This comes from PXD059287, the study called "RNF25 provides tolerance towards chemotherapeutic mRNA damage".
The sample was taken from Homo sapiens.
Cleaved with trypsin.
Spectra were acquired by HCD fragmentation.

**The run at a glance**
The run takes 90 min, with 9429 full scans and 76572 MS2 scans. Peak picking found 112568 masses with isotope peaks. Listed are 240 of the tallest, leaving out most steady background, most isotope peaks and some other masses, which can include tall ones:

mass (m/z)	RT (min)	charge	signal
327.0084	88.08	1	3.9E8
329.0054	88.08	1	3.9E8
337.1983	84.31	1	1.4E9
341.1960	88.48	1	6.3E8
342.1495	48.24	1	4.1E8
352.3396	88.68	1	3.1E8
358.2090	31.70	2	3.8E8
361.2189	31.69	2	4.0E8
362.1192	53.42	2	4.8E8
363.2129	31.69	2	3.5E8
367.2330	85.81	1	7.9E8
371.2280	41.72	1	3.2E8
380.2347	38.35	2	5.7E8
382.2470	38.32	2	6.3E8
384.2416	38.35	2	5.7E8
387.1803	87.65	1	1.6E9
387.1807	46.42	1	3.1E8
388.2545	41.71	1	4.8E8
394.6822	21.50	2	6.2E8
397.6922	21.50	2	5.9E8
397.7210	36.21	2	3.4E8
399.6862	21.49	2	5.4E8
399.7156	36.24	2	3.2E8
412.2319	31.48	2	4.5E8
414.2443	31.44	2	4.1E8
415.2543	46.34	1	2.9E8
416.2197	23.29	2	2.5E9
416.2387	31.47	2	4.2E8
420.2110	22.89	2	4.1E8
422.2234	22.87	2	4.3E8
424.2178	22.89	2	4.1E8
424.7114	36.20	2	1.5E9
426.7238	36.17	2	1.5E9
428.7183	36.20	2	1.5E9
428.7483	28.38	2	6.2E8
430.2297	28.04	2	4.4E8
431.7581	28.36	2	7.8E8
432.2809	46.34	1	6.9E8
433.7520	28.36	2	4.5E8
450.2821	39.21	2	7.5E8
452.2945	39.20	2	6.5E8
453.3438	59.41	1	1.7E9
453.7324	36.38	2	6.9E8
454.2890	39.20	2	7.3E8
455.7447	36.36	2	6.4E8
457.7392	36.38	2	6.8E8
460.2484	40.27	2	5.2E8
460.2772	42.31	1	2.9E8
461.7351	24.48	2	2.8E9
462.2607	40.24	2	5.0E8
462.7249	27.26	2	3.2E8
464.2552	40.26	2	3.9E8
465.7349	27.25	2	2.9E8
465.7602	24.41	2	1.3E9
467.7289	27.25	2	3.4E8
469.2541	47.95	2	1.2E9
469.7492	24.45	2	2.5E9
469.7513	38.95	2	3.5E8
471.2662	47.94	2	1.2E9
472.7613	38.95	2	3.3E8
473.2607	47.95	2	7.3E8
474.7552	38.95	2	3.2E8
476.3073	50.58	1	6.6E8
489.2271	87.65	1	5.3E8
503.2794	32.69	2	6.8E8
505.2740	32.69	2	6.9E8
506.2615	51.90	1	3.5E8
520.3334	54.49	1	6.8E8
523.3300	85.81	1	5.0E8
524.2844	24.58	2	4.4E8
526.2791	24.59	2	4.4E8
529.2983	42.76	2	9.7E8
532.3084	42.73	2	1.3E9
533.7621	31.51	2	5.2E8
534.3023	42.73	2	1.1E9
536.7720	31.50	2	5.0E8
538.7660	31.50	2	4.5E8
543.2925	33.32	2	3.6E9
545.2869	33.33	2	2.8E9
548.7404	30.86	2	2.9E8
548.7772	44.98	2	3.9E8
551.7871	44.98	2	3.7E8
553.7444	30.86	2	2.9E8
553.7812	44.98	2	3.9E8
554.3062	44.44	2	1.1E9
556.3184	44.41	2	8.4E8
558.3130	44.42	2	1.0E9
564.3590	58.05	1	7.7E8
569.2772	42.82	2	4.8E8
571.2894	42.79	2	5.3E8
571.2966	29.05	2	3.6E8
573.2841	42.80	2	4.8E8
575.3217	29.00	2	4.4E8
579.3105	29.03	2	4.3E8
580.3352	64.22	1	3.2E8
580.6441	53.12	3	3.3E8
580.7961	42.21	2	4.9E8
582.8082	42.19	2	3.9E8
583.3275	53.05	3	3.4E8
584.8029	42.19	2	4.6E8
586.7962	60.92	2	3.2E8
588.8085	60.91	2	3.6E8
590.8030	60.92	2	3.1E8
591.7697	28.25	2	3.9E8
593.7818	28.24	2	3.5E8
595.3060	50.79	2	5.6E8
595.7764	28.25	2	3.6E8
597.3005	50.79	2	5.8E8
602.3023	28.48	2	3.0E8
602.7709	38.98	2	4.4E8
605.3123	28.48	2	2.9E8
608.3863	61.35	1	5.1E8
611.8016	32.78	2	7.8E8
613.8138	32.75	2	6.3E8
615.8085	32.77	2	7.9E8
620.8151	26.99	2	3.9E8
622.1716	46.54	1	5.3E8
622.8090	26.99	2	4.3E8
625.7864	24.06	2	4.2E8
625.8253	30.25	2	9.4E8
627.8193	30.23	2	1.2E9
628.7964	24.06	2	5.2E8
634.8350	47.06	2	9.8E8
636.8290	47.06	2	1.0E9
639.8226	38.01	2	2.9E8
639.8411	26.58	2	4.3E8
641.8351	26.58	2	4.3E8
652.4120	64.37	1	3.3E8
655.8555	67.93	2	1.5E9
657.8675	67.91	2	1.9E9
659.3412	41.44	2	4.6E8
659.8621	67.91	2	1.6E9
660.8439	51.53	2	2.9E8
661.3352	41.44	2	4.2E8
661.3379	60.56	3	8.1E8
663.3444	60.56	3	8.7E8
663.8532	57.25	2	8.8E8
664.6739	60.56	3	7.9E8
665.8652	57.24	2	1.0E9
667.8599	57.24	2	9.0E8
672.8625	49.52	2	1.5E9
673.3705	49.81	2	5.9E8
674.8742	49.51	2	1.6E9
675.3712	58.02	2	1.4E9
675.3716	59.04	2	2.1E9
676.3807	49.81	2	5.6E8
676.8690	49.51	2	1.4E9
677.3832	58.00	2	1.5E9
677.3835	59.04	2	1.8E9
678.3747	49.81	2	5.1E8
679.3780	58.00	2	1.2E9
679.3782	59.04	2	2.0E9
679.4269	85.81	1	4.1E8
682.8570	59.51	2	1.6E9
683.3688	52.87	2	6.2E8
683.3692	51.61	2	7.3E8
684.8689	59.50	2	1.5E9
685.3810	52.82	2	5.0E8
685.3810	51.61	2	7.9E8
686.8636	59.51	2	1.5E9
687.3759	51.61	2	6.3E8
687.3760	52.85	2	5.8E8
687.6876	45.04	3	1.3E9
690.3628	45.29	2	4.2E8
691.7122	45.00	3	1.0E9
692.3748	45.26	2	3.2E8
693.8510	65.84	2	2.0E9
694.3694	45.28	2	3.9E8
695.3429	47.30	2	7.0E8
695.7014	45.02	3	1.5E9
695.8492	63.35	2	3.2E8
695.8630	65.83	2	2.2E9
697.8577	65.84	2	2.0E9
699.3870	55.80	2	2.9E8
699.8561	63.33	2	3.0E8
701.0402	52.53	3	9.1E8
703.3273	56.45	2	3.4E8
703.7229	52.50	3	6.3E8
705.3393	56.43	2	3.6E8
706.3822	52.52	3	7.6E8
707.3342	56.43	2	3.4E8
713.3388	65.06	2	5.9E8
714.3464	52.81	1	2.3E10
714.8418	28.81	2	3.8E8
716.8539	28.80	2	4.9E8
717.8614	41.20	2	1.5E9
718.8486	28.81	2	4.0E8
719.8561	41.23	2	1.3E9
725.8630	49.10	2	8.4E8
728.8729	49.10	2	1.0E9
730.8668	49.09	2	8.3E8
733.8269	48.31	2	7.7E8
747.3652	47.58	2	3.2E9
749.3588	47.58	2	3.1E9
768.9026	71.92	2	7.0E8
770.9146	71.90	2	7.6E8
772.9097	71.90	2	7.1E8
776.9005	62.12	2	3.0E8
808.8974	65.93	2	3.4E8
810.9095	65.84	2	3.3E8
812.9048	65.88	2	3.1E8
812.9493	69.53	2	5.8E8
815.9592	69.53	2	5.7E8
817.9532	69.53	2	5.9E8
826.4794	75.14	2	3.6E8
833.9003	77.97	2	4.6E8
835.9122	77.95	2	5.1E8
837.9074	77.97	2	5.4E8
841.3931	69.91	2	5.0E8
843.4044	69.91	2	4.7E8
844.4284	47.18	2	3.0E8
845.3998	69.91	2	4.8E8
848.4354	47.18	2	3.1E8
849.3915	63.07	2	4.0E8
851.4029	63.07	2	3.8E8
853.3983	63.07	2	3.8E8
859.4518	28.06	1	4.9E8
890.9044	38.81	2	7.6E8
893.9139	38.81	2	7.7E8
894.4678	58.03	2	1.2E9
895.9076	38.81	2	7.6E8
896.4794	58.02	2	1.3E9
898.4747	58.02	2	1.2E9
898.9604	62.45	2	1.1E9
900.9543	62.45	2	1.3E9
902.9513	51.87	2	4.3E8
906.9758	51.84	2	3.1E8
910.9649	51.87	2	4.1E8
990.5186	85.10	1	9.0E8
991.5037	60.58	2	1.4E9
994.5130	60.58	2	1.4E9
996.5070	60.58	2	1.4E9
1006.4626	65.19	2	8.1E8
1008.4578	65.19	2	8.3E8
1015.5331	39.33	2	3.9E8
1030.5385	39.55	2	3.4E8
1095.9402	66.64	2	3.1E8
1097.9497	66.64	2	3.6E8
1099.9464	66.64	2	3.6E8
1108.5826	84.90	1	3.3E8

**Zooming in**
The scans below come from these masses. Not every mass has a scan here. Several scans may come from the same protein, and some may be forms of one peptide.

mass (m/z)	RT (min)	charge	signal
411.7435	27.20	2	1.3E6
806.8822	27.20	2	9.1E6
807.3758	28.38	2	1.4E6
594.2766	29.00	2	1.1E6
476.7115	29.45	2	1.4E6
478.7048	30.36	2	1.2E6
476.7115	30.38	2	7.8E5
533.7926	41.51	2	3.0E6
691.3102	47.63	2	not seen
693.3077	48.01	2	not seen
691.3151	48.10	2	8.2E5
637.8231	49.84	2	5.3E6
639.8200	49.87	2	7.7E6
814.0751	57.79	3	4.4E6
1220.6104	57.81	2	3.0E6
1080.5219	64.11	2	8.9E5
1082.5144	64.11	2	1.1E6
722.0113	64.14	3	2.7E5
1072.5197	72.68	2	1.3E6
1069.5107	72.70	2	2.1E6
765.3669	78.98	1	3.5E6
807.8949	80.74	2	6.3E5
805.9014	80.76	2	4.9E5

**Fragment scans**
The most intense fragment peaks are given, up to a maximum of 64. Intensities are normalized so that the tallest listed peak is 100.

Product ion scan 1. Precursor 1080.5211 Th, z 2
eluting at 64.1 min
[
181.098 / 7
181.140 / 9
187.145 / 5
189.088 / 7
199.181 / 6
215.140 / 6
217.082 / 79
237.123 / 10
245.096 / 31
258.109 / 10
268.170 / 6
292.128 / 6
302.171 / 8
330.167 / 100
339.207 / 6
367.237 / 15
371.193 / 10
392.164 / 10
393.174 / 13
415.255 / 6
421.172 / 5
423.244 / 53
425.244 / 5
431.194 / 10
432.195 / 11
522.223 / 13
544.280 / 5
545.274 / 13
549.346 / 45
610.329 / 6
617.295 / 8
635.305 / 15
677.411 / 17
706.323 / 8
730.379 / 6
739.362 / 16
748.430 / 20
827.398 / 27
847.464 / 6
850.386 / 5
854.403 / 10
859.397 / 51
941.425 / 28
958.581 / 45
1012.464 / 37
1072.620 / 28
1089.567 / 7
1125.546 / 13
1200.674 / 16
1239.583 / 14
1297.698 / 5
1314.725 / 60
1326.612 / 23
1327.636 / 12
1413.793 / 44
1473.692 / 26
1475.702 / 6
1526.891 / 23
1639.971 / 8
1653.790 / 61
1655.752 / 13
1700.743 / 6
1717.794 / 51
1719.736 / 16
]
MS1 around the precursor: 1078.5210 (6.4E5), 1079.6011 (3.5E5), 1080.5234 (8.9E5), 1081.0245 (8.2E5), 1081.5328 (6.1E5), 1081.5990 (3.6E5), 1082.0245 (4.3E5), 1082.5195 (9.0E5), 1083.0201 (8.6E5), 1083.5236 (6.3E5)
Ions assigned: 181.14 is y1 +R[+6.0201] | 367.24 is y3 +SV | 610.33 is y5 +QD | 739.36 is y6 +E | 854.40 is y7 +D | 941.43 is y8 +S | 1012.46 is y9 +A | 1125.55 is y10 +L | 1239.58 is y11 +N | 1326.61 is y12 +S | 1473.69 is y13 +F | 1717.79 is y15 +PM[+15.9949] | 859.40 is y15^2 | 217.08 is b2 +SE | 330.17 is b3 +I | 1653.79 is y15-64 | 1700.74 is y15-17 | 827.40 is y15-64^2 | 850.39 is y15-18^2 | 425.24 is b4-18 | 189.09 is a2 | 302.17 is a3 | 245.10 is internal PM[+15.9949] | 258.11 is internal EQ | 392.16 is internal PM[+15.9949]F | 706.32 is internal PM[+15.9949]FSNL
ID: SEIIPM[+15.9949]FSNLASDEQDSVR[+6.0201] (almost certain, 98%)
From: Serine/threonine-protein phosphatase 2A 65 kDa regulatory subunit A alpha isoform (PPP2R1A, P30153)

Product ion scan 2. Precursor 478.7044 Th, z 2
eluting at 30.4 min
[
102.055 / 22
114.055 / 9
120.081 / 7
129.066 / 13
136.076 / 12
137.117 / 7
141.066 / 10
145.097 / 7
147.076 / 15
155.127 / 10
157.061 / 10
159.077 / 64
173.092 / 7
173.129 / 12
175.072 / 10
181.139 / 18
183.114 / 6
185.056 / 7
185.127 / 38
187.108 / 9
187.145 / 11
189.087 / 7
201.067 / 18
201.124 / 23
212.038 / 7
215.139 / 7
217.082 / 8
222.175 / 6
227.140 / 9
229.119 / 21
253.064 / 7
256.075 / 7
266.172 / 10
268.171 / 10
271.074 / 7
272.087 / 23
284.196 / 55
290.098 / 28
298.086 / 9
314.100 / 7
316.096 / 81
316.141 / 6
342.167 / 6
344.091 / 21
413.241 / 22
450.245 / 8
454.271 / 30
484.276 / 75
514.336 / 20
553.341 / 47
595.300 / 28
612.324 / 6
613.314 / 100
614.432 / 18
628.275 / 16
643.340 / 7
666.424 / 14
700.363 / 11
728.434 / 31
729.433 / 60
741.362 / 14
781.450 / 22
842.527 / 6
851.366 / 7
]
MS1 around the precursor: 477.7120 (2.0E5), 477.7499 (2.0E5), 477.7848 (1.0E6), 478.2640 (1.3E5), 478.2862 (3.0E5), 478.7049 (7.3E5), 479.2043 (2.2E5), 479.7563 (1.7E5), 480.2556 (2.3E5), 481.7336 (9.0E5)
Ions assigned: 185.13 is y1 +R[+10.0083] | 284.20 is y2 +V | 413.24 is y3 +E | 484.28 is y4 +A | 613.31 is y5 +E | 344.09 is b2 +DC[+125.0477] | 316.10 is a2 | 102.06 is E immonium
ID: DC[+125.0477]EAEVR[+10.0083] (more likely than not, 80%)
From: Serine/threonine-protein phosphatase 2A 65 kDa regulatory subunit A alpha isoform (PPP2R1A, P30153) (or a close relative), if the peptide is right

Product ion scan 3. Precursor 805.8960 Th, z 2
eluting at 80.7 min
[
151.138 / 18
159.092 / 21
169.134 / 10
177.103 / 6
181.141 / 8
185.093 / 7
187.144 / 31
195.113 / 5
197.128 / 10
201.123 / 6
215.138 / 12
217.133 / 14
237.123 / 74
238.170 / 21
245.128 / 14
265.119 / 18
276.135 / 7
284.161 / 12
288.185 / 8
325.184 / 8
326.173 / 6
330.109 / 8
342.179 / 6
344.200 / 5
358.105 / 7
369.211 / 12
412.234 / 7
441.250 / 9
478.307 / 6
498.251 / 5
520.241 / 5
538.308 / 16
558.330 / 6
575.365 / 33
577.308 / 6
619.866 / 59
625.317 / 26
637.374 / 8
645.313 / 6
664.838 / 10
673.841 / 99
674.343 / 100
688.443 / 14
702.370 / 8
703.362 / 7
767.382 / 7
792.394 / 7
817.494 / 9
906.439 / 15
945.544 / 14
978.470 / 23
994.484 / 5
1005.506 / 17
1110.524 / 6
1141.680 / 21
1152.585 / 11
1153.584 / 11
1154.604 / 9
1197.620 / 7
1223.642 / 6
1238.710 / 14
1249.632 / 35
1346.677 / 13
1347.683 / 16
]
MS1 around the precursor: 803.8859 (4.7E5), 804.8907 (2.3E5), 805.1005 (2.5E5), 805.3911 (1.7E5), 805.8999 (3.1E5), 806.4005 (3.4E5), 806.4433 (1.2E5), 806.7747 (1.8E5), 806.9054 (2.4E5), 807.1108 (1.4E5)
Ions assigned: 151.14 is y1 +K[+4.0251] | 238.17 is y2 +S | 369.21 is y3 +M | 498.25 is y4 +E | 645.31 is y5 +F | 792.39 is y6 +F | 906.44 is y7 +N | 1005.51 is y8 +V | 1152.59 is y9 +F | 1249.63 is y10 +P | 625.32 is y10^2 | 1346.68 is y11 +P | 673.84 is y11^2 | 265.12 is b2 +TY | 664.84 is y11-18^2 | 237.12 is a2 | 342.18 is internal PPF | 344.20 is internal PFV | 441.25 is internal PPFV | 674.34 is y11^2+i | 1153.58 is y9+i | 1347.68 is y11+i
ID: TYPPFVNFFEMSK[+4.0251] (almost certain, 99%)
From: Protein ECT2 (ECT2, Q9H8V3)

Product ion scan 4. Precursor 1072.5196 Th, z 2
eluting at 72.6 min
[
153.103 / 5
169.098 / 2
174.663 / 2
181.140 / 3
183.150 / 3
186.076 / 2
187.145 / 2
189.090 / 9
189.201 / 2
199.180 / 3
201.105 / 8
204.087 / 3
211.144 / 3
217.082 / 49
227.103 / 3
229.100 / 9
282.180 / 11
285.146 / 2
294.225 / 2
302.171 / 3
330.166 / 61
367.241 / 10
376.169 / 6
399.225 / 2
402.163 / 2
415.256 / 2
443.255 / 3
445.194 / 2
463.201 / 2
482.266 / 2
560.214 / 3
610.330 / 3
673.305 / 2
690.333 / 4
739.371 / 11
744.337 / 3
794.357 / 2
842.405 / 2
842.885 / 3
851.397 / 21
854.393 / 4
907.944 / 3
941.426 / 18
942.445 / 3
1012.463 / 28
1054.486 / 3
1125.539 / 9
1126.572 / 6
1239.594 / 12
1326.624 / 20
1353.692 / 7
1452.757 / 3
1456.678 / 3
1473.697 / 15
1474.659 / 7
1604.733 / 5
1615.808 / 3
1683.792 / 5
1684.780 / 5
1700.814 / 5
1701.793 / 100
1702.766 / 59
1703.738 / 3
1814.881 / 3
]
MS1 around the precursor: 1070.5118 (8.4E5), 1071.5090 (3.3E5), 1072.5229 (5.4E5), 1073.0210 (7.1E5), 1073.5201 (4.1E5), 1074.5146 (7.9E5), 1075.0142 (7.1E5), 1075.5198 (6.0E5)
Compared with scan 1, the neutral mass is about 16.00 Da lighter. Recurring here: that scan's y6, y7, y8, y9, y10, y11, y12 and y13. Moved by the same mass, divided by the ion's charge: that scan's y15 to 1701.79, y15^2 to 851.40.
Ions assigned: 181.14 is y1 +R[+6.0201] | 367.24 is y3 +SV | 482.27 is y4 +D | 610.33 is y5 +Q | 739.37 is y6 +E | 854.39 is y7 +D | 941.43 is y8 +S | 1012.46 is y9 +A | 1125.54 is y10 +L | 1239.59 is y11 +N | 1326.62 is y12 +S | 1473.70 is y13 +F | 1604.73 is y14 +M | 1701.79 is y15 +P | 851.40 is y15^2 | 1814.88 is y16 +I | 907.94 is y16^2 | 217.08 is b2 +SE | 330.17 is b3 +I | 443.26 is b4 +I | 1456.68 is y13-17 | 794.36 is y14-17^2 | 1683.79 is y15-18 | 1684.78 is y15-17 | 842.41 is y15-18^2 | 842.89 is y15-17^2 | 189.09 is a2 | 302.17 is a3 | 415.26 is a4 | 183.15 is internal IP-28 | 201.11 is internal PM-28 | 211.14 is internal IP | 229.10 is internal PM | 376.17 is internal PMF | 463.20 is internal PMFS | 690.33 is internal PMFSNL
ID: SEIIPMFSNLASDEQDSVR[+6.0201] (almost certain, 99%)
From: Serine/threonine-protein phosphatase 2A 65 kDa regulatory subunit A alpha isoform (PPP2R1A, P30153)

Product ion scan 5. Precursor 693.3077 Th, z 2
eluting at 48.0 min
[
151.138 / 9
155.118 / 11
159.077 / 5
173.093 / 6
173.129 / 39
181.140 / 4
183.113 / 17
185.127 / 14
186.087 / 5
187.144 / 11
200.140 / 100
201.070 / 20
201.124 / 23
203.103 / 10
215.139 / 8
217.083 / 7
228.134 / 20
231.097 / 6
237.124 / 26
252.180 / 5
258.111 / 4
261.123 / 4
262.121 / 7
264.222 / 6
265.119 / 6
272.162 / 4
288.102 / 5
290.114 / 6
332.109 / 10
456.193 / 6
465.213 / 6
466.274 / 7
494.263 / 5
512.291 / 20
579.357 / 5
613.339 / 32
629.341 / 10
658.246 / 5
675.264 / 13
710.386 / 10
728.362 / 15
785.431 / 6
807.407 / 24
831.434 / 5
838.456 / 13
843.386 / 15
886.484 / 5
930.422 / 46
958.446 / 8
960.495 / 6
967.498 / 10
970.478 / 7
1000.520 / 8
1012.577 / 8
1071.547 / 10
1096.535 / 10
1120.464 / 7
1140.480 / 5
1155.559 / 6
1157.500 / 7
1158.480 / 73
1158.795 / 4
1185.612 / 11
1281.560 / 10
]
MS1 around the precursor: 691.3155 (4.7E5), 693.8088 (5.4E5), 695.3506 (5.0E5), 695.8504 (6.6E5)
Ions assigned: 185.13 is y1 +R[+10.0083] | 512.29 is y4 +PMV | 613.34 is y5 +T | 728.36 is y6 +D | 843.39 is y7 +D | 930.42 is y8 +S | 1158.48 is y9 +C[+125.0477] | 228.13 is b2 +NL | 456.19 is b3 +C[+125.0477] | 658.25 is b5 +SD | 1140.48 is y9-18 | 200.14 is a2 | 217.08 is internal DT | 332.11 is internal DDT
ID: NLC[+125.0477]SDDTPMVR[+10.0083] (highly likely, 90%)
From: Serine/threonine-protein phosphatase 2A 65 kDa regulatory subunit A alpha isoform (PPP2R1A, P30153)

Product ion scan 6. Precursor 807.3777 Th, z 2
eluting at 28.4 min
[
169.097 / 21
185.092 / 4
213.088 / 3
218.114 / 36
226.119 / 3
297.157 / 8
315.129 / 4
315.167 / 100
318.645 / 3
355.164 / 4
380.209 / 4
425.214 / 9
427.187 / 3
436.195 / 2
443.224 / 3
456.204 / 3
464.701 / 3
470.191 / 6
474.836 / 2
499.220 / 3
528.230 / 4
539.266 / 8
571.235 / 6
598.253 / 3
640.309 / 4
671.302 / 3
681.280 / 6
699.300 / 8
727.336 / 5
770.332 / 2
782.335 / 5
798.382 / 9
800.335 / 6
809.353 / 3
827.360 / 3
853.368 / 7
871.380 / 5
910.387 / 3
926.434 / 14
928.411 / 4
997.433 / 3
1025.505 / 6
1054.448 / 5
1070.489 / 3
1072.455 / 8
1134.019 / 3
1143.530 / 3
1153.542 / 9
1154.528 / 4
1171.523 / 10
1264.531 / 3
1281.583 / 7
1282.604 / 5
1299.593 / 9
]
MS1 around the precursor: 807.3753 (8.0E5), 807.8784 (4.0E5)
Ions assigned: 218.11 is y2 +AQ | 315.17 is y3 +P | 443.22 is y4 +Q | 456.20 is b4 | 571.24 is b5 +N[+0.9840] | 699.30 is b7 +GA | 800.34 is b8 +T | 871.38 is b9 +A | 928.41 is b10 +G | 1072.46 is b12 +SG | 1171.52 is b13 +V | 1299.59 is b14 +Q | 297.16 is y3-18 | 425.21 is y4-18 | 1025.51 is y12-18 | 681.28 is b7-18 | 782.34 is b8-18 | 853.37 is b9-18 | 910.39 is b10-18 | 997.43 is b11-18 | 1054.45 is b12-18 | 1281.58 is b14-18 | 671.30 is a7 | 1143.53 is a13 | 798.38 is precursor-18^2 | 169.10 is internal PA | 226.12 is internal PQ | 355.16 is internal PQE | 470.19 is internal PQEN[+0.9840]
ID: TPQEN[+0.9840]GATAGSGVQPAQ (highly likely, 95%)
From: 1-acyl-sn-glycerol-3-phosphate acyltransferase beta (AGPAT2, O15120)

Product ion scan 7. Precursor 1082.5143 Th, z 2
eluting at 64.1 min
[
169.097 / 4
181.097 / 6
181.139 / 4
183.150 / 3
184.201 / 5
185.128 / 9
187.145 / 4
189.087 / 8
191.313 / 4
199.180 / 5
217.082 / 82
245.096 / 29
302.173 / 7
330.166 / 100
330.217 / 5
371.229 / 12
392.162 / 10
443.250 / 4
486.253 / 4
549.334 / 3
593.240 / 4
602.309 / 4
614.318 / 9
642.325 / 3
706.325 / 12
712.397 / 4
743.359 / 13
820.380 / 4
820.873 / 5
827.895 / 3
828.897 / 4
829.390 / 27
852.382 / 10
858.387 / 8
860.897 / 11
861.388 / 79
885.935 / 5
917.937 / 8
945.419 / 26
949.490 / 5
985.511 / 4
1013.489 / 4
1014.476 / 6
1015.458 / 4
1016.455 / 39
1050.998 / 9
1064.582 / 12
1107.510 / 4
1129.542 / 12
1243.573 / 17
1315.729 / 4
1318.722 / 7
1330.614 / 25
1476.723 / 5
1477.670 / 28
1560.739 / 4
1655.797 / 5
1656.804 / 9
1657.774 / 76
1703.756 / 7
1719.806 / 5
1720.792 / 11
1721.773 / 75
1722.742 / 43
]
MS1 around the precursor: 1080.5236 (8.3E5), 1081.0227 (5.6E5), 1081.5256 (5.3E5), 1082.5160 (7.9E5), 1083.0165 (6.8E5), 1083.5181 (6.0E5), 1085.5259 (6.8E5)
Compared with scan 1, the neutral mass is about 3.99 Da heavier. Shared peaks include that scan's b2 and b3. Shifted by that mass: scan 1's y1 to 185.13, y3 to 371.23, y5 to 614.32, y6 to 743.36, y7 to 858.39.
Ions assigned: 185.13 is y1 +R[+10.0083] | 371.23 is y3 +SV | 486.25 is y4 +D | 614.32 is y5 +Q | 743.36 is y6 +E | 858.39 is y7 +D | 945.42 is y8 +S | 1016.46 is y9 +A | 1129.54 is y10 +L | 1243.57 is y11 +N | 1330.61 is y12 +S | 1477.67 is y13 +F | 1721.77 is y15 +PM[+15.9949] | 861.39 is y15^2 | 917.94 is y16^2 +I | 217.08 is b2 +SE | 330.17 is b3 +I | 443.25 is b4 +I | 1657.77 is y15-64 | 1703.76 is y15-18 | 829.39 is y15-64^2 | 852.38 is y15-18^2 | 885.94 is y16-64^2 | 189.09 is a2 | 302.17 is a3 | 245.10 is internal PM[+15.9949] | 392.16 is internal PM[+15.9949]F | 593.24 is internal PM[+15.9949]FSN | 706.33 is internal PM[+15.9949]FSNL
ID: SEIIPM[+15.9949]FSNLASDEQDSVR[+10.0083] (almost certain, 99%)
From: Serine/threonine-protein phosphatase 2A 65 kDa regulatory subunit A alpha isoform (PPP2R1A, P30153)

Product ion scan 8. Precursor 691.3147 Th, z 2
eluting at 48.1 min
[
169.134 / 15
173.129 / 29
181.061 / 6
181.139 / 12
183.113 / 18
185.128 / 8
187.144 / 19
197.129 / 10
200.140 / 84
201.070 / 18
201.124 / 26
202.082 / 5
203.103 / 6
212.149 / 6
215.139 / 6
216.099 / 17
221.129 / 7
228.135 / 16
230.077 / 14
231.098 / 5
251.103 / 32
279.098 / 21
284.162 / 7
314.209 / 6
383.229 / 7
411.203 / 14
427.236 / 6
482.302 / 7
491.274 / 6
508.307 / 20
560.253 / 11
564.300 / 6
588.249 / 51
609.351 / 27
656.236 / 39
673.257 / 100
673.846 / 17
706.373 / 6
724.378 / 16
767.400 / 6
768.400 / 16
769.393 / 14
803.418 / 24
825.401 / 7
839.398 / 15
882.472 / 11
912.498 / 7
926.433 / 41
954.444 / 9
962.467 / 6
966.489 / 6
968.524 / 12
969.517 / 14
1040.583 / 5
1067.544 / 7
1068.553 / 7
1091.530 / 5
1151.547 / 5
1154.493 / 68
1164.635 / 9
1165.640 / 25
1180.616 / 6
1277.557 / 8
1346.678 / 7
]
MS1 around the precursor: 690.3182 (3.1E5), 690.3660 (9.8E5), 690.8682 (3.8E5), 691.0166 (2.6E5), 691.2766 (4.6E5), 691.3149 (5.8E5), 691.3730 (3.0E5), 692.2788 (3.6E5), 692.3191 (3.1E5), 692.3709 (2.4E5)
Against scan 5, the neutral mass is about 3.99 Da lighter. The peaks in common include scan 5's b2. Moved by the same mass: scan 5's y1 to 181.14, y4 to 508.31, y5 to 609.35, y6 to 724.38, y7 to 839.40.
Ions assigned: 181.14 is y1 +R[+6.0201] | 508.31 is y4 +PMV | 609.35 is y5 +T | 724.38 is y6 +D | 839.40 is y7 +D | 926.43 is y8 +S | 1154.49 is y9 +C[+125.0477] | 228.14 is b2 +NL | 491.27 is y4-17 | 706.37 is y6-18 | 411.20 is y7-18^2 | 200.14 is a2
ID: NLC[+125.0477]SDDTPMVR[+6.0201] (highly likely, 90%)
From: Serine/threonine-protein phosphatase 2A 65 kDa regulatory subunit A alpha isoform (PPP2R1A, P30153)

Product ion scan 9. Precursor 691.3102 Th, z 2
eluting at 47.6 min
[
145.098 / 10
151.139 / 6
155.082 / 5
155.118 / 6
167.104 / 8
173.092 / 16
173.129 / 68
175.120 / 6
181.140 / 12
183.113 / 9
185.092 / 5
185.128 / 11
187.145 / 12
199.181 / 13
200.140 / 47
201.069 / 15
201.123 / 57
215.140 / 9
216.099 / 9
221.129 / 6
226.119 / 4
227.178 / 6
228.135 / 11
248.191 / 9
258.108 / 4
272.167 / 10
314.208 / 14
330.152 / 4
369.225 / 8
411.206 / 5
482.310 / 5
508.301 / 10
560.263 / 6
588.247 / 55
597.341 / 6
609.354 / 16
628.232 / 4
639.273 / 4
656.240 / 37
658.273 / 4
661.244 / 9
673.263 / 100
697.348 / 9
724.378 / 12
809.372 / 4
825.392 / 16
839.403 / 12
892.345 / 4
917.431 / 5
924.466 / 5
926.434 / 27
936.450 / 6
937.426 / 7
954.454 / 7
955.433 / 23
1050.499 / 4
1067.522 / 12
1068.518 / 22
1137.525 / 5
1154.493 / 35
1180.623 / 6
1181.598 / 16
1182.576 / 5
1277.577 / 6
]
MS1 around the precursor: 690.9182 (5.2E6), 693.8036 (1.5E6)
Same precursor as scan 8 and at about the same time. Shared peaks include that scan's b2, y1, y4, y5, y6, y7, y8 and y9.
Ions assigned: 181.14 is y1 +R[+6.0201] | 508.30 is y4 +PMV | 609.35 is y5 +T | 724.38 is y6 +D | 839.40 is y7 +D | 926.43 is y8 +S | 1154.49 is y9 +C[+125.0477] | 228.14 is b2 +NL | 411.21 is y7-18^2 | 200.14 is a2 | 330.15 is internal TPM
ID: NLC[+125.0477]SDDTPMVR[+6.0201] (highly likely, 90%)
From: Serine/threonine-protein phosphatase 2A 65 kDa regulatory subunit A alpha isoform (PPP2R1A, P30153)

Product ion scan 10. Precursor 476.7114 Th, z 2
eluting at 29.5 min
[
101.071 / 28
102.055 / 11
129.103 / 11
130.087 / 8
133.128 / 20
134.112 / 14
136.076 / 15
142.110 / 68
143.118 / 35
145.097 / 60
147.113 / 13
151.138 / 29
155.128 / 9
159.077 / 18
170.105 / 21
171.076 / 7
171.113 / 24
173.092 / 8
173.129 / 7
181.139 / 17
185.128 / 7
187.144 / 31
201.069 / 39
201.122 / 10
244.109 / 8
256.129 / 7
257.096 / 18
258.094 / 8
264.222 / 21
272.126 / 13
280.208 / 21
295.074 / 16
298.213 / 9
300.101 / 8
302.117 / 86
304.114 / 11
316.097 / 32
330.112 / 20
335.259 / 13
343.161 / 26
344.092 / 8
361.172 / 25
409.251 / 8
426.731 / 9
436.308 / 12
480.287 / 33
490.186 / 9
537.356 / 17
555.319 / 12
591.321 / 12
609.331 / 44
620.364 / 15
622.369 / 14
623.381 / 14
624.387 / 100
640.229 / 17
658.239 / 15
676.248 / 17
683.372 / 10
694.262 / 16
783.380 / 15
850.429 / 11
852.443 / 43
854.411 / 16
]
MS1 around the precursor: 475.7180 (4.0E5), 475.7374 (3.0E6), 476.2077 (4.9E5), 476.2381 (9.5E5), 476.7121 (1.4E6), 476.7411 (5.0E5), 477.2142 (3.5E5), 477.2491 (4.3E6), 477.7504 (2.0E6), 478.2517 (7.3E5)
Ions assigned: 181.14 is y1 +R[+6.0201] | 280.21 is y2 +V | 409.25 is y3 +E | 480.29 is y4 +A | 609.33 is y5 +E | 344.09 is b2 +DC[+125.0477] | 591.32 is y5-18 | 316.10 is a2 | 102.06 is E immonium
ID: DC[+125.0477]EAEVR[+6.0201] (highly likely, 90%)
From: Serine/threonine-protein phosphatase 2A 65 kDa regulatory subunit A alpha isoform (PPP2R1A, P30153) (or a close relative)

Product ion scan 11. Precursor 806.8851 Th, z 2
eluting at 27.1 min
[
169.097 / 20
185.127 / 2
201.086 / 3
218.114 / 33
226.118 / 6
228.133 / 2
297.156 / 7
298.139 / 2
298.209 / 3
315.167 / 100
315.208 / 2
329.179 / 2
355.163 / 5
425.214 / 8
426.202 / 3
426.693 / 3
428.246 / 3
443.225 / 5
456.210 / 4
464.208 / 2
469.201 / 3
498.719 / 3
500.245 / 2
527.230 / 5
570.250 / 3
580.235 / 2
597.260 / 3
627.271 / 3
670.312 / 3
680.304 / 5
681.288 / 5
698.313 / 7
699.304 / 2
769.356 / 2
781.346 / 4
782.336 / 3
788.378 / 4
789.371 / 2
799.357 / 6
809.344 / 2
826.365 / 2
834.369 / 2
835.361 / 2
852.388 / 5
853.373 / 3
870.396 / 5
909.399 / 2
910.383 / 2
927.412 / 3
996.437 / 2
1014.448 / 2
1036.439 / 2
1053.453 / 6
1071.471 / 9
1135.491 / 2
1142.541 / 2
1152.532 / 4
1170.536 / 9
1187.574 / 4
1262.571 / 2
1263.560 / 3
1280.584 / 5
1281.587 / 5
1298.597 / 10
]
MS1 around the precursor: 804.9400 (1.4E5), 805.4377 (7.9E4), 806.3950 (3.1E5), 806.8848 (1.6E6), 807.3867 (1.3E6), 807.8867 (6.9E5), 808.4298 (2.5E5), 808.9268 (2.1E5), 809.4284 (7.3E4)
Relative to scan 6, this peptide measures about 0.99 Da lighter. The peaks in common include scan 6's b4, y2, y3 and y4. Shifted by that mass: scan 6's b5 to 570.25, b7 to 698.31, b8 to 799.36, b9 to 870.40, b10 to 927.41.
Ions assigned: 218.11 is y2 +AQ | 315.17 is y3 +P | 443.23 is y4 +Q | 456.21 is b4 | 570.25 is b5 +N | 627.27 is b6 +G | 698.31 is b7 +A | 799.36 is b8 +T | 870.40 is b9 +A | 927.41 is b10 +G | 1014.45 is b11 +S | 1071.47 is b12 +G | 1170.54 is b13 +V | 1298.60 is b14 +Q | 201.09 is y2-17 | 297.16 is y3-18 | 298.14 is y3-17 | 425.21 is y4-18 | 426.20 is y4-17 | 680.30 is b7-18 | 681.29 is b7-17 | 781.35 is b8-18 | 782.34 is b8-17 | 852.39 is b9-18 | 853.37 is b9-17 | 909.40 is b10-18 | 910.38 is b10-17 | 996.44 is b11-18 | 1053.45 is b12-18 | 1152.53 is b13-18 | 1280.58 is b14-18 | 670.31 is a7 | 1142.54 is a13 | 169.10 is internal PA | 226.12 is internal PQ | 228.13 is internal VQ | 355.16 is internal PQE | 469.20 is internal PQEN | 597.26 is internal PQENGA | 1281.59 is b14-18+i
ID: TPQENGATAGSGVQPAQ (almost certain, 99%)
From: 1-acyl-sn-glycerol-3-phosphate acyltransferase beta (AGPAT2, O15120)

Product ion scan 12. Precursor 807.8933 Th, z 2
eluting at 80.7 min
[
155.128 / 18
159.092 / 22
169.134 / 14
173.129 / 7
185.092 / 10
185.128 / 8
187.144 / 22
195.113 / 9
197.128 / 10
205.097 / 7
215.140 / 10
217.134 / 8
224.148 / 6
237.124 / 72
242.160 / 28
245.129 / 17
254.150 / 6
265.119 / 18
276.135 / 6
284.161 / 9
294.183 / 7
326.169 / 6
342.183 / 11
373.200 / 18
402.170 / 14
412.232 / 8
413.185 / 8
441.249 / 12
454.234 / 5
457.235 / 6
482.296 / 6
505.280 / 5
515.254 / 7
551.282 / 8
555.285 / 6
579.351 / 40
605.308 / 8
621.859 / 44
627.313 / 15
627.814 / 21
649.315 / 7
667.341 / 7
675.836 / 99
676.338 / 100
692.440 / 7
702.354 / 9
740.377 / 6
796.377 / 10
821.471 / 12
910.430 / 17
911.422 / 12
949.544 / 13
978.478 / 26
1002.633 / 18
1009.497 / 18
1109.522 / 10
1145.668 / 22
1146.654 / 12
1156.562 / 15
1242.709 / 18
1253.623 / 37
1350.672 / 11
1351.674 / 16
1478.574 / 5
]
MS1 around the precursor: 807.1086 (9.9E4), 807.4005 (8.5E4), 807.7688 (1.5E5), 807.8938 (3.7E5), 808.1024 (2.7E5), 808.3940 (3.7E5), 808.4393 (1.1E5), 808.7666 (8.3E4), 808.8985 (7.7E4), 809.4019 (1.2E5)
Relative to scan 3, this peptide measures about 3.99 Da heavier. The peaks in common include that scan's b2. Shifted by that mass: scan 3's y1 to 155.13, y2 to 242.16, y3 to 373.20, y5 to 649.32, y6 to 796.38.
Ions assigned: 155.13 is y1 +K[+8.0142] | 242.16 is y2 +S | 373.20 is y3 +M | 649.32 is y5 +FE | 796.38 is y6 +F | 910.43 is y7 +N | 1009.50 is y8 +V | 1156.56 is y9 +F | 1253.62 is y10 +P | 627.31 is y10^2 | 1350.67 is y11 +P | 675.84 is y11^2 | 265.12 is b2 +TY | 224.15 is y2-18 | 237.12 is a2 | 342.18 is internal PPF | 441.25 is internal PPFV | 605.31 is internal PFVNF | 627.81 is y10^2+i | 676.34 is y11^2+i | 1351.67 is y11+i
ID: TYPPFVNFFEMSK[+8.0142] (almost certain, 99%)
From: Protein ECT2 (ECT2, Q9H8V3)

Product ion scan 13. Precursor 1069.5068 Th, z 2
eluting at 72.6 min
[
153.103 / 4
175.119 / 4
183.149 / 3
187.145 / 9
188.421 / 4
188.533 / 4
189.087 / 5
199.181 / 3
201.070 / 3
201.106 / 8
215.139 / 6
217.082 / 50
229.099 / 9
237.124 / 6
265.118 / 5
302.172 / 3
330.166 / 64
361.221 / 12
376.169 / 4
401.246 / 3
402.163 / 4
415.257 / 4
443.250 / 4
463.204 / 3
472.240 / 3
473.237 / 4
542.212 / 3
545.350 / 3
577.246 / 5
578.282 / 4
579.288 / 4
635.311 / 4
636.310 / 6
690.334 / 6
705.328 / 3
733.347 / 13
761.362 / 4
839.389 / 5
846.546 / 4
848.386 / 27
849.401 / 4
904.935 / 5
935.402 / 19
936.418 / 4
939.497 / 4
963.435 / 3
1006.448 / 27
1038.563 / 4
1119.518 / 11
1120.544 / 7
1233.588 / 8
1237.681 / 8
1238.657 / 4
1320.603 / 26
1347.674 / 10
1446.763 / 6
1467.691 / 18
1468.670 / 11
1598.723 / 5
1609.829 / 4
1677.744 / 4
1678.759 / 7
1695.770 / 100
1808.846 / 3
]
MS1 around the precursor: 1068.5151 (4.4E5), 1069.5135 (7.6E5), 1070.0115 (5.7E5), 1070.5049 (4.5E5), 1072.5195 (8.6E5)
Compared with scan 4, the neutral mass is about 6.03 Da lighter. Recurring here: that scan's b2, b3 and b4. Moved by the same mass: scan 4's y1 to 175.12, y3 to 361.22, y6 to 733.35, y7 to 848.39, y8 to 935.40.
Ions assigned: 175.12 is y1 +R | 361.22 is y3 +SV | 733.35 is y6 +EQD | 848.39 is y7 +D | 935.40 is y8 +S | 1006.45 is y9 +A | 1119.52 is y10 +L | 1233.59 is y11 +N | 1320.60 is y12 +S | 1467.69 is y13 +F | 1598.72 is y14 +M | 1695.77 is y15 +P | 1808.85 is y16 +I | 904.94 is y16^2 | 217.08 is b2 +SE | 330.17 is b3 +I | 443.25 is b4 +I | 1677.74 is y15-18 | 1678.76 is y15-17 | 839.39 is y15-18^2 | 189.09 is a2 | 302.17 is a3 | 415.26 is a4 | 201.11 is internal PM-28 | 229.10 is internal PM | 376.17 is internal PMF | 463.20 is internal PMFS | 577.25 is internal PMFSN | 690.33 is internal PMFSNL
ID: SEIIPMFSNLASDEQDSVR (almost certain, 99%)
From: Serine/threonine-protein phosphatase 2A 65 kDa regulatory subunit A alpha isoform (PPP2R1A, P30153)

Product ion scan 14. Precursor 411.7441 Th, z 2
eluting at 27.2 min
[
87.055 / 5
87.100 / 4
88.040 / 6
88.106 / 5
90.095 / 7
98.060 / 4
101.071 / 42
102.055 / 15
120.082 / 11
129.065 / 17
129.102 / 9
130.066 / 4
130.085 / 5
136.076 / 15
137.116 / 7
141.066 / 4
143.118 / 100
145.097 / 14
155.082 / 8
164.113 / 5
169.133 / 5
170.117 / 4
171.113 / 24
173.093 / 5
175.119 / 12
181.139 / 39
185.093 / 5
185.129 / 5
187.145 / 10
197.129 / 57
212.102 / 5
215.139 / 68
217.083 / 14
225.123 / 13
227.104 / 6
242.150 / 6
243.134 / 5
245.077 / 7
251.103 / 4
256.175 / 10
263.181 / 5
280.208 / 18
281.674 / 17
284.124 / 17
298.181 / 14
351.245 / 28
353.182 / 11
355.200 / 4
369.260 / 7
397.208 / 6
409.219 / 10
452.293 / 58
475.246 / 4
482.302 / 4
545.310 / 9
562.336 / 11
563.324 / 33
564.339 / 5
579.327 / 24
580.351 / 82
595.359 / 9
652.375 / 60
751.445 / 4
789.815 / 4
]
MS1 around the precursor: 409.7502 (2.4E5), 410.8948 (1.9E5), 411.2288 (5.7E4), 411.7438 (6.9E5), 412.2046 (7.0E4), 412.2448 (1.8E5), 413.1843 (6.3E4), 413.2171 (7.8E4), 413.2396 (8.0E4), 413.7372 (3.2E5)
Ions assigned: 256.18 is y2 +TK[+8.0142] | 369.26 is y3 +I | 595.36 is y5 +PE | 298.18 is y5^2 | 652.38 is y6 +G | 751.45 is y7 +V | 171.11 is b2 +AV | 137.12 is y1-18 | 351.25 is y3-18 | 143.12 is a2 | 284.12 is internal GPE | 397.21 is internal GPEI | 102.06 is E immonium
ID: AVGPEITK[+8.0142] (almost certain, 99%)
From: Serine/threonine-protein phosphatase 2A 65 kDa regulatory subunit A alpha isoform (PPP2R1A, P30153)

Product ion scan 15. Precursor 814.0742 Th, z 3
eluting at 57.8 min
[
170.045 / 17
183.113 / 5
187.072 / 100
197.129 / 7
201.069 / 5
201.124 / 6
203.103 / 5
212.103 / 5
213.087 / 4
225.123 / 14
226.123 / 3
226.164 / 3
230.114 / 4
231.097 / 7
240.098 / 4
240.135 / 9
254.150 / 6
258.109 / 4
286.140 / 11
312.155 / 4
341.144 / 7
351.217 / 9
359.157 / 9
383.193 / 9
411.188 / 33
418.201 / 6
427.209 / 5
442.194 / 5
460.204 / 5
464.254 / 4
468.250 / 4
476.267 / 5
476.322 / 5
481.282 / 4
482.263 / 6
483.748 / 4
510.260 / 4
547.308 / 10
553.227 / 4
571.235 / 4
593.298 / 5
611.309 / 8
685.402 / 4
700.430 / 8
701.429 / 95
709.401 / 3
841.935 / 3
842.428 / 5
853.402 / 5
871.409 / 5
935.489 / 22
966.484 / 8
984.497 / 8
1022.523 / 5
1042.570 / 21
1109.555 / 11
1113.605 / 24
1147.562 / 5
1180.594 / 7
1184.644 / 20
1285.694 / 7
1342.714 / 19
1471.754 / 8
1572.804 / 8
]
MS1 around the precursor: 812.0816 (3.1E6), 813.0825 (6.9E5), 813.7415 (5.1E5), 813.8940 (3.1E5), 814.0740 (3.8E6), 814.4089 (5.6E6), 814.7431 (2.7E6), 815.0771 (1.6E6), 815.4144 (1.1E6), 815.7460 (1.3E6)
Ions assigned: 481.28 is y5 | 709.40 is y7 +VE | 935.49 is y9 +PE | 468.25 is y9^2 | 1022.52 is y10 +S | 1109.56 is y11 +S | 1180.59 is y12 +A | 871.41 is b9 | 984.50 is b10 +I | 1147.56 is b11 +Y | 464.25 is y5-17 | 593.30 is y6-17 | 853.40 is b9-18 | 966.48 is b10-18
ID: TPVEGAQTSIYLASSPEVEGVSGR[+6.0201] (highly likely, 85%)
From: Retinol dehydrogenase 14 (RDH14, Q9HBH5)

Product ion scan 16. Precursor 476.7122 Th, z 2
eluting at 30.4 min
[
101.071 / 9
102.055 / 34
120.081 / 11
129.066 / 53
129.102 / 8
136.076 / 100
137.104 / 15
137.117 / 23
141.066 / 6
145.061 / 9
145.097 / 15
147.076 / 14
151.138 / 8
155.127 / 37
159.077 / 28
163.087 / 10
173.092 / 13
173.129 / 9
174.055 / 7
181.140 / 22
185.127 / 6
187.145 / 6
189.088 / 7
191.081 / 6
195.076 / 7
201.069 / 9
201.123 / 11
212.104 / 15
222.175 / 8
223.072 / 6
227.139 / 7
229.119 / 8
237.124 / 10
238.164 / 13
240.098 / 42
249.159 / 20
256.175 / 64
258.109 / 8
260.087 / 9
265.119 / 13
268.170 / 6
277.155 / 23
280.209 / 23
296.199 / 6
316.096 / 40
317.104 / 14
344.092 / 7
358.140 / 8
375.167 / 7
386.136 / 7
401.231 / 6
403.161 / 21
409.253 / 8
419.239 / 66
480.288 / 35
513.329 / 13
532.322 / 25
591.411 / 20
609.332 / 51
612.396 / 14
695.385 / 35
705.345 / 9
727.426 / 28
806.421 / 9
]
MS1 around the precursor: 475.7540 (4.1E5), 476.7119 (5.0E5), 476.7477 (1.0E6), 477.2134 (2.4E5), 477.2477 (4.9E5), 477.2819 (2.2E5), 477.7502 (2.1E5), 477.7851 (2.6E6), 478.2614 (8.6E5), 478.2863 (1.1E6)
Same precursor as scan 10. Recurring here: scan 10's b2, y1, y2, y3, y4 and y5.
Ions assigned: 181.14 is y1 +R[+6.0201] | 280.21 is y2 +V | 409.25 is y3 +E | 480.29 is y4 +A | 609.33 is y5 +E | 344.09 is b2 +DC[+125.0477] | 316.10 is a2 | 102.06 is E immonium
ID: DC[+125.0477]EAEVR[+6.0201] (highly likely, 85%)
From: Serine/threonine-protein phosphatase 2A 65 kDa regulatory subunit A alpha isoform (PPP2R1A, P30153) (or a close relative)

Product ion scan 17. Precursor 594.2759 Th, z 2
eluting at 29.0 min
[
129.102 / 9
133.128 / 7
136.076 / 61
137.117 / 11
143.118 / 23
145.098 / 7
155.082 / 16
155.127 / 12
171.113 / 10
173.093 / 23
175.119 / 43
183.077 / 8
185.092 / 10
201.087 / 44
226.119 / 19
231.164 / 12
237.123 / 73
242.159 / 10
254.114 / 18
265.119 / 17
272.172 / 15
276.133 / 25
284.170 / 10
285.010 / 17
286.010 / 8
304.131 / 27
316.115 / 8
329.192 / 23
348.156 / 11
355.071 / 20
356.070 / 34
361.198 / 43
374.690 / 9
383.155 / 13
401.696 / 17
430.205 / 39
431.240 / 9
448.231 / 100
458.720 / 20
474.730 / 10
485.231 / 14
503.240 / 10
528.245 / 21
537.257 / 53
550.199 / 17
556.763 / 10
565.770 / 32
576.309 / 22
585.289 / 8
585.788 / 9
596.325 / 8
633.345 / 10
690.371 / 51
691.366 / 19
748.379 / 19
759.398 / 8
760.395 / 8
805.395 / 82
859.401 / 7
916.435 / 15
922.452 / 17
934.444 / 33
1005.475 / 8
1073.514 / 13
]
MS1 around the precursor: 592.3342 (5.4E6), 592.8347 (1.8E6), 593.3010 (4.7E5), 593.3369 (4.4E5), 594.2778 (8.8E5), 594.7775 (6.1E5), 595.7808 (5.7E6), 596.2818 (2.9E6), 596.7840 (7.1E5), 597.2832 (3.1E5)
Ions assigned: 175.12 is y1 +R | 361.20 is y2 +W | 448.23 is y3 +S | 690.37 is y4 +K[+114.0429] | 805.40 is y5 +D | 934.44 is y6 +E | 1005.48 is y7 +A | 503.24 is y7^2 | 183.08 is b2 +[-17.0265]-QA | 254.11 is b3 +A | 383.16 is b4 +E | 916.44 is y6-18 | 458.72 is y6-18^2 | 155.08 is a2 | 226.12 is a3 | 316.12 is internal AED
ID: [-17.0265]-QAAEDK[+114.0429]SWR (almost certain, 99%)
From: Serine/threonine-protein phosphatase 2A 65 kDa regulatory subunit A alpha isoform (PPP2R1A, P30153) (or a close relative)

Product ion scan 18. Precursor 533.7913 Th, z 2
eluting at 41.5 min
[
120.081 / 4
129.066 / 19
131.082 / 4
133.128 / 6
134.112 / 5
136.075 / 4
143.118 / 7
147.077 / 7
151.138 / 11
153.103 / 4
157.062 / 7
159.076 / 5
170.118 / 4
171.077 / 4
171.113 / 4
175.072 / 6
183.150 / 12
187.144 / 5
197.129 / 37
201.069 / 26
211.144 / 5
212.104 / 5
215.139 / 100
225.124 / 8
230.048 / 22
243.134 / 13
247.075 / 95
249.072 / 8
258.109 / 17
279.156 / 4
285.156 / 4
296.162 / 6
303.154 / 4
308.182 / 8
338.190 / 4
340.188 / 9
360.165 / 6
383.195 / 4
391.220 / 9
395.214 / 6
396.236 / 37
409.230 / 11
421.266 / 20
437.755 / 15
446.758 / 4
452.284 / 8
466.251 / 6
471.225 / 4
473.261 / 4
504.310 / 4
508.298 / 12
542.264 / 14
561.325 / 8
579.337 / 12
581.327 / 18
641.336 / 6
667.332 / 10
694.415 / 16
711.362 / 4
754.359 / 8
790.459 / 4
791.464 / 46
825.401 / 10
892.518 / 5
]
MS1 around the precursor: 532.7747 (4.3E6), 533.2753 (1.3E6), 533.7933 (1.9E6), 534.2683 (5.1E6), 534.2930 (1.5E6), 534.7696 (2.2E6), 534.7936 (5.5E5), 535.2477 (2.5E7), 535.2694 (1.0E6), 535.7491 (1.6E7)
Ions assigned: 151.14 is y1 +K[+4.0251] | 452.28 is y4 +MAV | 581.33 is y5 +E | 694.42 is y6 +I | 791.46 is y7 +P | 396.24 is y7^2 | 892.52 is y8 +T | 446.76 is y8^2 | 175.07 is b2 +SS | 133.13 is y1-18 | 134.11 is y1-17 | 437.76 is y8-18^2 | 157.06 is b2-18 | 258.11 is b3-18 | 147.08 is a2 | 340.19 is internal PIE | 471.23 is internal PIEM | 542.26 is internal PIEMA | 641.34 is internal PIEMAV
ID: SSTPIEMAVK[+4.0251] (almost certain, 99%)
From: CTP synthase 2 (CTPS2, Q9NRF8)

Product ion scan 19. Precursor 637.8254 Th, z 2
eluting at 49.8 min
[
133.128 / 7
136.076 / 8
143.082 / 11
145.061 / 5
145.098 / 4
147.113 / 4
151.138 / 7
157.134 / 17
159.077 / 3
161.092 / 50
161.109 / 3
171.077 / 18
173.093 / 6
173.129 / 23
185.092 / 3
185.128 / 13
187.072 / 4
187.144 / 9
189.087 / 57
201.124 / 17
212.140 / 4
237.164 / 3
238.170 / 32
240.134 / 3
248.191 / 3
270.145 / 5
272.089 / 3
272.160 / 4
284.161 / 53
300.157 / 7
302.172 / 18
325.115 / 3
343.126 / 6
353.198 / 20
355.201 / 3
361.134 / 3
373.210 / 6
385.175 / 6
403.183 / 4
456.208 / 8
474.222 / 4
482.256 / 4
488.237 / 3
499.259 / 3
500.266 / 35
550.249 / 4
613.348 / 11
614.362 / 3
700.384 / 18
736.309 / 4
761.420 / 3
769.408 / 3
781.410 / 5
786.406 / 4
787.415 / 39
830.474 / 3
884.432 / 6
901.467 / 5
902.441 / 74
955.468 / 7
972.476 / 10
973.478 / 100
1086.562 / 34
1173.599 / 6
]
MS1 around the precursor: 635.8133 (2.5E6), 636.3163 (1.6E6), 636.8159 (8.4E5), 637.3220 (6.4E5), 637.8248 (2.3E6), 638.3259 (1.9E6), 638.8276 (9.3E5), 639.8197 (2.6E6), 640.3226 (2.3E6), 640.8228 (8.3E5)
Ions assigned: 151.14 is y1 +K[+4.0251] | 238.17 is y2 +S | 353.20 is y3 +D | 500.27 is y4 +F | 613.35 is y5 +I | 700.38 is y6 +S | 787.42 is y7 +S | 902.44 is y8 +D | 973.48 is y9 +A | 1086.56 is y10 +L | 1173.60 is y11 +S | 189.09 is b2 +TS | 302.17 is b3 +L | 373.21 is b4 +A | 488.24 is b5 +D | 133.13 is y1-18 | 482.26 is y4-18 | 769.41 is y7-18 | 884.43 is y8-18 | 955.47 is y9-18 | 171.08 is b2-18 | 284.16 is b3-18 | 355.20 is b4-18 | 161.09 is a2 | 157.13 is internal LA-28 | 159.08 is internal AD-28 | 173.13 is internal SL-28 | 185.13 is internal LA | 187.07 is internal AD | 201.12 is internal SL | 272.16 is internal SLA | 300.16 is internal LAD | 361.13 is internal ADSS | 403.18 is internal DSSI
ID: TSLADSSIFDSK[+4.0251] (almost certain, 99%)
From: Protein ECT2 (ECT2, Q9H8V3)

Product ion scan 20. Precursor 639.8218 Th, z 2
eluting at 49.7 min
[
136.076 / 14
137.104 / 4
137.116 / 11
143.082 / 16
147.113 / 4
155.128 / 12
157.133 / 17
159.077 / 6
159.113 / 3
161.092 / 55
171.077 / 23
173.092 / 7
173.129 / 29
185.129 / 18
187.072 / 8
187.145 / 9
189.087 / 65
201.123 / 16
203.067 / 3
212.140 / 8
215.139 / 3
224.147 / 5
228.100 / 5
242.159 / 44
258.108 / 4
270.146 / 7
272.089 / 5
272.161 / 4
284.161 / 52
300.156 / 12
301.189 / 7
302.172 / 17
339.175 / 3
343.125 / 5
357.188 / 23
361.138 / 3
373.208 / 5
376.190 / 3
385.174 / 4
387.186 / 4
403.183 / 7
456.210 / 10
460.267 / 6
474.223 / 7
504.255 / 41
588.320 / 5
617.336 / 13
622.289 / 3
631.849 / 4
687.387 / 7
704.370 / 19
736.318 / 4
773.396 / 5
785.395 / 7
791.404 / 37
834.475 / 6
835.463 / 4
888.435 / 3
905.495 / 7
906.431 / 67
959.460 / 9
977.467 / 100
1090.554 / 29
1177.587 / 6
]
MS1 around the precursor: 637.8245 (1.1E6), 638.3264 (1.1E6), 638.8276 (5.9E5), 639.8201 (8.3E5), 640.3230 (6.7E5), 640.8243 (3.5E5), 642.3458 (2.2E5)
Relative to scan 19, the neutral mass is about 3.99 Da heavier. Shared peaks include scan 19's b2, b3 and b4. Shifted by that mass: scan 19's y1 to 155.13, y2 to 242.16, y3 to 357.19, y4 to 504.26, y5 to 617.34.
Ions assigned: 155.13 is y1 +K[+8.0142] | 242.16 is y2 +S | 357.19 is y3 +D | 504.26 is y4 +F | 617.34 is y5 +I | 704.37 is y6 +S | 791.40 is y7 +S | 906.43 is y8 +D | 977.47 is y9 +A | 1090.55 is y10 +L | 1177.59 is y11 +S | 189.09 is b2 +TS | 302.17 is b3 +L | 373.21 is b4 +A | 137.12 is y1-18 | 224.15 is y2-18 | 339.18 is y3-18 | 773.40 is y7-18 | 959.46 is y9-18 | 171.08 is b2-18 | 284.16 is b3-18 | 161.09 is a2 | 157.13 is internal LA-28 | 159.08 is internal AD-28 | 173.13 is internal SL-28 | 185.13 is internal LA | 187.07 is internal AD | 201.12 is internal SL | 203.07 is internal DS | 272.16 is internal SLA | 300.16 is internal LAD | 361.14 is internal ADSS | 376.19 is internal IFD | 387.19 is internal SLAD | 403.18 is internal DSSI
ID: TSLADSSIFDSK[+8.0142] (almost certain, 99%)
From: Protein ECT2 (ECT2, Q9H8V3)

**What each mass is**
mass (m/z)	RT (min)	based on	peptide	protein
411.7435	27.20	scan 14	AVGPEITK[+8.0142]	PPP2R1A
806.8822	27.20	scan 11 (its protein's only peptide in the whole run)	TPQENGATAGSGVQPAQ	AGPAT2 (rests on one peptide)
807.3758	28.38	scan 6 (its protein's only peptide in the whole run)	TPQEN[+0.9840]GATAGSGVQPAQ	AGPAT2 (rests on one peptide)
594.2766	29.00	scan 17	[-17.0265]-QAAEDK[+114.0429]SWR	PPP2R1A (or a close relative)
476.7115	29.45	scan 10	DC[+125.0477]EAEVR[+6.0201]	PPP2R1A (or a close relative)
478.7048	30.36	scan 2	DC[+125.0477]EAEVR[+10.0083] (uncertain)	PPP2R1A (or a close relative), if the peptide is right
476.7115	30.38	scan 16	DC[+125.0477]EAEVR[+6.0201]	PPP2R1A (or a close relative)
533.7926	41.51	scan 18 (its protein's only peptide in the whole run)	SSTPIEMAVK[+4.0251]	CTPS2 (rests on one peptide)
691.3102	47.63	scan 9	NLC[+125.0477]SDDTPMVR[+6.0201]	PPP2R1A
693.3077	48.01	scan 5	NLC[+125.0477]SDDTPMVR[+10.0083]	PPP2R1A
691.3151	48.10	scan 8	NLC[+125.0477]SDDTPMVR[+6.0201]	PPP2R1A
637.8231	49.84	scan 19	TSLADSSIFDSK[+4.0251]	ECT2
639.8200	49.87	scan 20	TSLADSSIFDSK[+8.0142]	ECT2
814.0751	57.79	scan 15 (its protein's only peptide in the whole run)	TPVEGAQTSIYLASSPEVEGVSGR[+6.0201]	RDH14 (rests on one peptide)
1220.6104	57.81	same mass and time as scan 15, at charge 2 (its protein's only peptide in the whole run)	TPVEGAQTSIYLASSPEVEGVSGR[+6.0201]	RDH14 (rests on one peptide)
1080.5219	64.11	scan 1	SEIIPM[+15.9949]FSNLASDEQDSVR[+6.0201]	PPP2R1A
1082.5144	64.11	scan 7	SEIIPM[+15.9949]FSNLASDEQDSVR[+10.0083]	PPP2R1A
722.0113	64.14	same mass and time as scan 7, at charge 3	SEIIPM[+15.9949]FSNLASDEQDSVR[+10.0083]	PPP2R1A
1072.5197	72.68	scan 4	SEIIPMFSNLASDEQDSVR[+6.0201]	PPP2R1A
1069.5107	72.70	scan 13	SEIIPMFSNLASDEQDSVR	PPP2R1A
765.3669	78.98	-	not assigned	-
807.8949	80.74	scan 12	TYPPFVNFFEMSK[+8.0142]	ECT2
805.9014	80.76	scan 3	TYPPFVNFFEMSK[+4.0251]	ECT2

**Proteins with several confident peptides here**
- Scans 1, 4, 5, 7, 8, 9, 10, 13, 14, 16 and 17: 5 peptides of Serine/threonine-protein phosphatase 2A 65 kDa regulatory subunit A alpha isoform (PPP2R1A, P30153). These scans cover residues 172-182, 203-221, 250-258, 273-280 and 293-299 of its 589 residues. 2 of the peptides could also come from a close relative. Scan 2 may belong here too.
- Scans 3, 12, 19 and 20: 2 peptides of Protein ECT2 (ECT2, Q9H8V3). These scans cover residues 14-25 and 546-558 of its 914 residues.